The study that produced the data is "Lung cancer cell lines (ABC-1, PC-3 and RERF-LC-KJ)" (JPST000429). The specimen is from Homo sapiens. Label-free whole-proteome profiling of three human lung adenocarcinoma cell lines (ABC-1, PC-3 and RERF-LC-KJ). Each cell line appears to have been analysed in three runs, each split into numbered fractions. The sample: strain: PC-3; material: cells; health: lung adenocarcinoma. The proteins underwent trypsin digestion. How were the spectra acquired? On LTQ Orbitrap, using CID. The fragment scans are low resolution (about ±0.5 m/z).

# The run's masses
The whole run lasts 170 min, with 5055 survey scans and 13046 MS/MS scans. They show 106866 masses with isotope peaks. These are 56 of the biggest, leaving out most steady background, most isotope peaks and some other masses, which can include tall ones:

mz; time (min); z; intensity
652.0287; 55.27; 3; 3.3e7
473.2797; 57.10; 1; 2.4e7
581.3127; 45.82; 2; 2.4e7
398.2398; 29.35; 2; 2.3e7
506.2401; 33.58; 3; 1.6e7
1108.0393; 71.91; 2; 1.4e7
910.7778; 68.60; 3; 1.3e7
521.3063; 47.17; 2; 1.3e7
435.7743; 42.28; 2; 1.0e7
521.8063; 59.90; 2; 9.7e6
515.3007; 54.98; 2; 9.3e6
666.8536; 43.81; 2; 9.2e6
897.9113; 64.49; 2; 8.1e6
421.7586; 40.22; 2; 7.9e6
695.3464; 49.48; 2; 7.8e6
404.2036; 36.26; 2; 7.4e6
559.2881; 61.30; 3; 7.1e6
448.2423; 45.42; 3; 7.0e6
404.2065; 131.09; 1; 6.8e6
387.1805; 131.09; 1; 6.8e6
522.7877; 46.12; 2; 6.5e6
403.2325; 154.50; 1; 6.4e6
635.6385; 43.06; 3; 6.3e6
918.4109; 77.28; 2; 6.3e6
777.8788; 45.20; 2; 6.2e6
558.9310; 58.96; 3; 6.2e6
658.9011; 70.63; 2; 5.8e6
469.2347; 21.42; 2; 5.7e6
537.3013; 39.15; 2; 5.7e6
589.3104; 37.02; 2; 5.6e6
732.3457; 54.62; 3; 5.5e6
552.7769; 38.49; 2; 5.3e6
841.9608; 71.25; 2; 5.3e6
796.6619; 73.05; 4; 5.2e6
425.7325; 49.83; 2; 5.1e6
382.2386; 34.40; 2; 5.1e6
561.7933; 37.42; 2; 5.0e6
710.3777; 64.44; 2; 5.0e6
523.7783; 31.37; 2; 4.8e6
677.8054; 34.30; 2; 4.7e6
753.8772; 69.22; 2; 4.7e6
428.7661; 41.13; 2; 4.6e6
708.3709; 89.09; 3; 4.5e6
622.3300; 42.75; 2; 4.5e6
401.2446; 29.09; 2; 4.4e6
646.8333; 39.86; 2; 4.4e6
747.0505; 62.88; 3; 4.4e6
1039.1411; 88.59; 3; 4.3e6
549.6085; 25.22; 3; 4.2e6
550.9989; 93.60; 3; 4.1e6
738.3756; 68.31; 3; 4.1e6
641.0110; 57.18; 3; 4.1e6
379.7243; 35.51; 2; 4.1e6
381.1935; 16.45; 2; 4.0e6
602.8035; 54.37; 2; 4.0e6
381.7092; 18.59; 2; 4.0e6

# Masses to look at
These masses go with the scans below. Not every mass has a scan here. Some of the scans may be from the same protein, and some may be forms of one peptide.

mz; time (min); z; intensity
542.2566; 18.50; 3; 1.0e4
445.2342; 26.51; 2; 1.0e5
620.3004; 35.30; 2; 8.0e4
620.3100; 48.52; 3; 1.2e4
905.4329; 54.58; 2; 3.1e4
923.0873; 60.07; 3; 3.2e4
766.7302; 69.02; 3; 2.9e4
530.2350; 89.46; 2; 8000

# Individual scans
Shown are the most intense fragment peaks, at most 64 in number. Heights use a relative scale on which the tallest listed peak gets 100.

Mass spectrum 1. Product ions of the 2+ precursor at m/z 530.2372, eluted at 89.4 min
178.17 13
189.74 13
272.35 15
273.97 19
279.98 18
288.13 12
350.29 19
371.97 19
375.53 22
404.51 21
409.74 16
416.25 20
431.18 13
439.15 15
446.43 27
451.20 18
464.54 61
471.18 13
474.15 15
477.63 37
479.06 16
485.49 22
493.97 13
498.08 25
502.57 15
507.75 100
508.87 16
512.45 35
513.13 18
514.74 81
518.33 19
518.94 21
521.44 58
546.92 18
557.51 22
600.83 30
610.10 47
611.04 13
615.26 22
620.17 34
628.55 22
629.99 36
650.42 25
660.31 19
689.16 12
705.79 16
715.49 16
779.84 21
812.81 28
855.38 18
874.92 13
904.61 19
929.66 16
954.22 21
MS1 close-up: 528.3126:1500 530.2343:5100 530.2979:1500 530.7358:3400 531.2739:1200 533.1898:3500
Interpretation: GSETGDPGSPR
Conf.: 0.90
Close rivals: n/a
Protein: Arf-GAP with GTPase, ANK repeat and PH domain-containing protein 2 (AGAP2, Q99490)
Assignments: {"y2": 272.35, "b4": 375.53, "y4": 416.25, "precursor-H2O++": 521.44, "y6": 628.55}

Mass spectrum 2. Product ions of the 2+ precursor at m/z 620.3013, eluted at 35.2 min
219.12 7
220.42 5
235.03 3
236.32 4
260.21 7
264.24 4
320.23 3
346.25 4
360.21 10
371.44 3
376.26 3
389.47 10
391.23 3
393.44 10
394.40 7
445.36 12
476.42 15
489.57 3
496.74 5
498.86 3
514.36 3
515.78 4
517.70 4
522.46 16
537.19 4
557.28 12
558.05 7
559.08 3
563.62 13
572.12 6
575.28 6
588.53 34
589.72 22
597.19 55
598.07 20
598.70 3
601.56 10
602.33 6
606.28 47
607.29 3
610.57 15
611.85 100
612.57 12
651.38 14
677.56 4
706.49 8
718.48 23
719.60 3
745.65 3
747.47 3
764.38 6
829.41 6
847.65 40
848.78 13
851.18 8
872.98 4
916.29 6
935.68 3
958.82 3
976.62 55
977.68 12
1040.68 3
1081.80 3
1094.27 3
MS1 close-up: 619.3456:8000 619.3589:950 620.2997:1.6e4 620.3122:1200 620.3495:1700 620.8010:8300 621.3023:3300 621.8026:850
Interpretation: TC[+71.0371]EALEEVFK
Conf.: 0.80
Close rivals: n/a
Protein: Protein phosphatase 1 regulatory subunit 37 (PPP1R37, O75864), if the peptide is right
Assignments: {"y3": 393.44, "b4": 476.42, "y4": 522.46, "y5": 651.38, "b6": 718.48, "b6 isotope": 719.60, "y6-NH3": 747.47, "b7-H2O": 829.41, "b7": 847.65, "b7 isotope": 848.78}

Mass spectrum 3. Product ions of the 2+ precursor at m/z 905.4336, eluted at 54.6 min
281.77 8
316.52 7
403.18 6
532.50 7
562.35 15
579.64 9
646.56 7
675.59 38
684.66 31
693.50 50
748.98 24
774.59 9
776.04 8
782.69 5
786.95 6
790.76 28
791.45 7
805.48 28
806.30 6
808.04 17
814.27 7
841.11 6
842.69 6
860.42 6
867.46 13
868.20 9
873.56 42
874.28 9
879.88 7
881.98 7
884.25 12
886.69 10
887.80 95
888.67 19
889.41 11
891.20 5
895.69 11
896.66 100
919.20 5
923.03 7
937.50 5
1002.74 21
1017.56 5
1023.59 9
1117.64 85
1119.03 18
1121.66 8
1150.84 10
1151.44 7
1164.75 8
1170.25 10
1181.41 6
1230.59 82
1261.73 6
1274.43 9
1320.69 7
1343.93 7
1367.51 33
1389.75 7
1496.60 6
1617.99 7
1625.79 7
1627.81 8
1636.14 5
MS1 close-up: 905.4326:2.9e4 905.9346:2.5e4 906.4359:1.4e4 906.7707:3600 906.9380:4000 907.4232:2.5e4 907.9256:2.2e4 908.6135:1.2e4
Interpretation: EAIEHIDEVQNEIDR
Conf.: 0.99
Close rivals: n/a
Protein: Protein SET (SET, Q01105) (or a close relative)
Assignments: {"y3": 403.18, "y4": 532.50, "b5-H2O": 562.35, "y5": 646.56, "b6-H2O or y11-H2O++": 675.59, "y11++": 684.66, "b6": 693.50, "y12++": 748.98, "y6": 774.59, "y13++": 805.48, "y14++": 841.11, "y7": 873.56, "precursor-H2O++": 896.66, "b8": 937.50, "y8": 1002.74, "y9": 1117.64, "b10": 1164.75, "y10": 1230.59, "b11-NH3": 1261.73, "y11": 1367.51, "b12-H2O": 1389.75, "y12": 1496.60, "b14-H2O": 1617.99}

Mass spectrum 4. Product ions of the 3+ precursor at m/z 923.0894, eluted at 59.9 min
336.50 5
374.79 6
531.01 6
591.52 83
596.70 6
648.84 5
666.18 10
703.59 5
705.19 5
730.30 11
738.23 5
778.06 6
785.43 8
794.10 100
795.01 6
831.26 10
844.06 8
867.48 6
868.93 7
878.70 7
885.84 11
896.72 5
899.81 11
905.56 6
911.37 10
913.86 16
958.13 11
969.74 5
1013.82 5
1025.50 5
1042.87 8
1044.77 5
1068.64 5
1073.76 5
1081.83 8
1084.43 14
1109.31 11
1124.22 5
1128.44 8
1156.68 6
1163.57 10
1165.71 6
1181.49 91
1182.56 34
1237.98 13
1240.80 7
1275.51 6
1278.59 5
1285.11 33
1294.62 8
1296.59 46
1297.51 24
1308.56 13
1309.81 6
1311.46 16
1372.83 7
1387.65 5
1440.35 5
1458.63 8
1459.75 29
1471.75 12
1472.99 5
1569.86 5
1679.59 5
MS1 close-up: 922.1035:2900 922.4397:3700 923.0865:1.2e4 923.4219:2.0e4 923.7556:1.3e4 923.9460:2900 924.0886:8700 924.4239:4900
Interpretation: AKPEGALQNNDGLYDPDC[+71.0371]DESGLFK
Conf.: 0.90
Close rivals: n/a
Protein: Epithelial cell adhesion molecule (EPCAM, P16422)
Assignments: {"y10++": 591.52, "y11++": 648.84, "y12++": 730.30, "b15++": 794.10, "b17++ or y24+++": 899.81, "y9": 1084.43, "b20++": 1109.31, "y10-H2O": 1163.57, "y10": 1181.49, "y10 isotope": 1182.56, "b23++": 1237.98, "y11-H2O": 1278.59, "y11": 1296.59, "y11 isotope": 1297.51, "b13": 1308.56, "b24++": 1311.46, "y12": 1459.75, "b14": 1471.75}

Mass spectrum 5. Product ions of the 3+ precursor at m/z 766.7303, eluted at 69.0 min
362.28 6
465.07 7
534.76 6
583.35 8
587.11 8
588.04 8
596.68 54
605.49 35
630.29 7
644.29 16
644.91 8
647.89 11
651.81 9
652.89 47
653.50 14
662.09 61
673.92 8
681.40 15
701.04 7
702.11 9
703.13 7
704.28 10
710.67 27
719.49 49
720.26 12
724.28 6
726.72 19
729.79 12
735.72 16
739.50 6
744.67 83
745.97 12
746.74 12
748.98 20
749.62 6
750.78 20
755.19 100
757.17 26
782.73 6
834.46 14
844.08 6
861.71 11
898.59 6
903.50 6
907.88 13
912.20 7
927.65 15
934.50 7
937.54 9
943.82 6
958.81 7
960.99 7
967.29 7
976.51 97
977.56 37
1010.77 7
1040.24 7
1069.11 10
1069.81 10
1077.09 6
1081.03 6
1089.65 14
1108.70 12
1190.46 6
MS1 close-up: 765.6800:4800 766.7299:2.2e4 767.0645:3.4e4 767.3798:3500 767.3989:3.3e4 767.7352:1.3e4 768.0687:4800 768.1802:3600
Interpretation: N[Deamidated]TQMVSSNIITPISLDDVPPR
Conf.: 0.30
Close rivals: NTQMVSSN[Deamidated]IITPISLDDVPPR [0.05]
The fragments leave the site open.
Protein: High affinity cAMP-specific and IBMX-insensitive 3',5'-cyclic phosphodiesterase 8A (PDE8A, O60658), if the peptide is right
Assignments (first sequence): {"y5": 583.35, "b11-H2O++": 587.11, "y11++": 605.49, "b6-H2O or b12++": 644.29, "y12++": 662.09, "y6-NH3": 681.40, "b13++": 701.04, "b14-H2O++": 735.72, "b14++": 744.67, "y8": 898.59, "y17++": 912.20, "b9": 976.51, "b10": 1089.65, "y10": 1108.70, "b11": 1190.46}

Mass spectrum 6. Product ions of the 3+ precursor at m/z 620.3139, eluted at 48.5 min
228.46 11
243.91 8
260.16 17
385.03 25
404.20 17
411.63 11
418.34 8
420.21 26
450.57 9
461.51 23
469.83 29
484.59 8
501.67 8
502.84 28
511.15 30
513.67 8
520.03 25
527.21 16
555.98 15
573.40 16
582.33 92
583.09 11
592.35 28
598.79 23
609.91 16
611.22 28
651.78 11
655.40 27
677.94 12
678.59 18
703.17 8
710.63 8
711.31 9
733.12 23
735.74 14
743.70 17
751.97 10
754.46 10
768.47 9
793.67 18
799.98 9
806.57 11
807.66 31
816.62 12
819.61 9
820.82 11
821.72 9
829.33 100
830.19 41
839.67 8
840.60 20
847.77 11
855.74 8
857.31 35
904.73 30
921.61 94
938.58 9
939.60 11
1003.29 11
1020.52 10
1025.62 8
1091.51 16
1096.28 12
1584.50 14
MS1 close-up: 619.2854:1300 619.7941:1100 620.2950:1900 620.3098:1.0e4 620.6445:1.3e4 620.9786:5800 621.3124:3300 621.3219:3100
Interpretation: DLKPSNLAVNEDC[+71.0371]ELK
Conf.: 0.90
Close rivals: n/a
Protein: Mitogen-activated protein kinase 14 (MAPK14, Q16539)
Assignments: {"y2": 260.16, "b7++": 385.03, "b8-H2O++": 411.63, "b9++": 469.83, "y8++": 511.15, "a5": 513.67, "b10++": 527.21, "y15+++": 582.33, "b6": 655.40, "y5": 678.59, "y12++": 703.17, "y13++": 751.97, "b7": 768.47, "y6": 807.66, "b8": 839.67, "b15++": 857.31, "y7": 921.61, "b9": 938.58, "y8": 1020.52, "y9": 1091.51}

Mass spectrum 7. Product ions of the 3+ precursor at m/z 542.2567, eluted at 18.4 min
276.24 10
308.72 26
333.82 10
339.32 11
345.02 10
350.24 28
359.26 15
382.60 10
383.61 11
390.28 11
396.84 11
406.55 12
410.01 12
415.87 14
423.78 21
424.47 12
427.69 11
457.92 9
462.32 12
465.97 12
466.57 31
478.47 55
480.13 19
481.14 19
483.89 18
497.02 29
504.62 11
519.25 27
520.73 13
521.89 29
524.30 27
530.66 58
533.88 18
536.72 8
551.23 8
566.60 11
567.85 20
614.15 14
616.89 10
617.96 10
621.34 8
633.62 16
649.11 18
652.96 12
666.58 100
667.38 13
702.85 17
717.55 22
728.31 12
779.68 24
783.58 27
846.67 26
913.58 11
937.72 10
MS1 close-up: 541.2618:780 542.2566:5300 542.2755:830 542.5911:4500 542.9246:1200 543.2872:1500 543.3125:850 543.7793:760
Interpretation: RTDKDTEITC[+71.0371]SER
Conf.: 0.90
Close rivals: n/a
Protein: Epithelial cell adhesion molecule (EPCAM, P16422)
Assignments: {"b9++": 530.66, "precursor-H2O+++": 536.72, "b10++ or y10-H2O++": 617.96, "y5": 666.58, "b6": 717.55, "y6": 779.68, "b7": 846.67}

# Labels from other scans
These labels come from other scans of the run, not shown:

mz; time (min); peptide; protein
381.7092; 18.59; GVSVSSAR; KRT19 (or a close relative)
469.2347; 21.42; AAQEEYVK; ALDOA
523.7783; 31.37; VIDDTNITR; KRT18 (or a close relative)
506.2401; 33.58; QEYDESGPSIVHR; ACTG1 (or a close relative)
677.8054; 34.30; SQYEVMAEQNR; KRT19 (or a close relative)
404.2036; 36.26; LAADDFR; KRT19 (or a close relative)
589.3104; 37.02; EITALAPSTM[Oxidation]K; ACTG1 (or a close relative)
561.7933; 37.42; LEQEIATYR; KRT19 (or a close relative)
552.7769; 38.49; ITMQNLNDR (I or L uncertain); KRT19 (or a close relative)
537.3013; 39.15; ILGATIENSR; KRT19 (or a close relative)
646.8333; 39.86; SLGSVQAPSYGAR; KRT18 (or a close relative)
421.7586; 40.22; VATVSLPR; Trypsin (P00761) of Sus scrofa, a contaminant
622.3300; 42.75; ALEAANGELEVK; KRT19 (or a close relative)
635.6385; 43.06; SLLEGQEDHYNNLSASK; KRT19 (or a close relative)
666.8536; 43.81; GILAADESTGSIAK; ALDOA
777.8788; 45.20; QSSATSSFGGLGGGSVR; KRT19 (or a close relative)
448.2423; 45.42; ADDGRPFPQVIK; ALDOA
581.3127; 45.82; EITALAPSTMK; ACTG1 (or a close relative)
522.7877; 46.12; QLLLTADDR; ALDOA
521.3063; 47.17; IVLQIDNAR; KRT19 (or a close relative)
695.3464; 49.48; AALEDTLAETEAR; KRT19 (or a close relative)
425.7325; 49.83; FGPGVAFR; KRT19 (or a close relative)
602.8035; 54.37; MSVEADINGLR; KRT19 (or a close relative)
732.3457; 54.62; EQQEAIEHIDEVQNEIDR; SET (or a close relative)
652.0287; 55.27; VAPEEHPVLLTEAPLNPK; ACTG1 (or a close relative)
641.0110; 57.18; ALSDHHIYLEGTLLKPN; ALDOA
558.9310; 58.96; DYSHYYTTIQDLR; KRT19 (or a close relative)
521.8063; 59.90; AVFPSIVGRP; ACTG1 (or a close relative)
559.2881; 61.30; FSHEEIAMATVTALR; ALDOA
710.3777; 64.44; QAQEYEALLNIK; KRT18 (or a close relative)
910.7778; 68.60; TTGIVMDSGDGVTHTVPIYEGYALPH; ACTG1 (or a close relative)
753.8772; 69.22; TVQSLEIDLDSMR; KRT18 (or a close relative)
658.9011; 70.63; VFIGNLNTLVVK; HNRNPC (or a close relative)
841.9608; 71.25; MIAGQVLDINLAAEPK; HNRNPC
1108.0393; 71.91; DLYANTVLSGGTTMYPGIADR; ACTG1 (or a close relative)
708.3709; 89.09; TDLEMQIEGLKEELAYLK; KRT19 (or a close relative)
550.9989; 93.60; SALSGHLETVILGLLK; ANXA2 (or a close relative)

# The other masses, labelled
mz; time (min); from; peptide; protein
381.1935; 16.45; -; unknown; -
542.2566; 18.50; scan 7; RTDKDTEITC[+71.0371]SER; EPCAM
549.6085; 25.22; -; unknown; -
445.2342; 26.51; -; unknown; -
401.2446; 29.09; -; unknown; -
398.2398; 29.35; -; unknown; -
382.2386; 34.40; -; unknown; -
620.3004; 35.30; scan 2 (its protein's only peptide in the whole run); TC[+71.0371]EALEEVFK (uncertain); PPP1R37, if the peptide is right (rests on one peptide)
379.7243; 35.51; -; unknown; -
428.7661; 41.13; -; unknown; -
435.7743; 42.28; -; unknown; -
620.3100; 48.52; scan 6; DLKPSNLAVNEDC[+71.0371]ELK; MAPK14
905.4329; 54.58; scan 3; EAIEHIDEVQNEIDR; SET (or a close relative)
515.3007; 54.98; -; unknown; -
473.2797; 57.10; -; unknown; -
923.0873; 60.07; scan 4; AKPEGALQNNDGLYDPDC[+71.0371]DESGLFK; EPCAM
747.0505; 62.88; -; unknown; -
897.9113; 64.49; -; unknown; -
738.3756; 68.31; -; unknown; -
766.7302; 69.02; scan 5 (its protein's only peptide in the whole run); N[Deamidated]TQMVSSNIITPISLDDVPPR (only a guess); PDE8A, if the peptide is right (rests on one peptide)
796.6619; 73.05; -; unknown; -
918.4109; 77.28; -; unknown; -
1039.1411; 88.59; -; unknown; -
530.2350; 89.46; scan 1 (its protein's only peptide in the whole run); GSETGDPGSPR; AGAP2 (rests on one peptide)
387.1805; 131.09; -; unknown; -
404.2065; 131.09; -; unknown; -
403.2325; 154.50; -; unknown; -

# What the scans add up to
- Scans 4 and 7: 2 peptides of Epithelial cell adhesion molecule (EPCAM, P16422). These scans cover residues 82-106 and 126-138 of its 314 residues.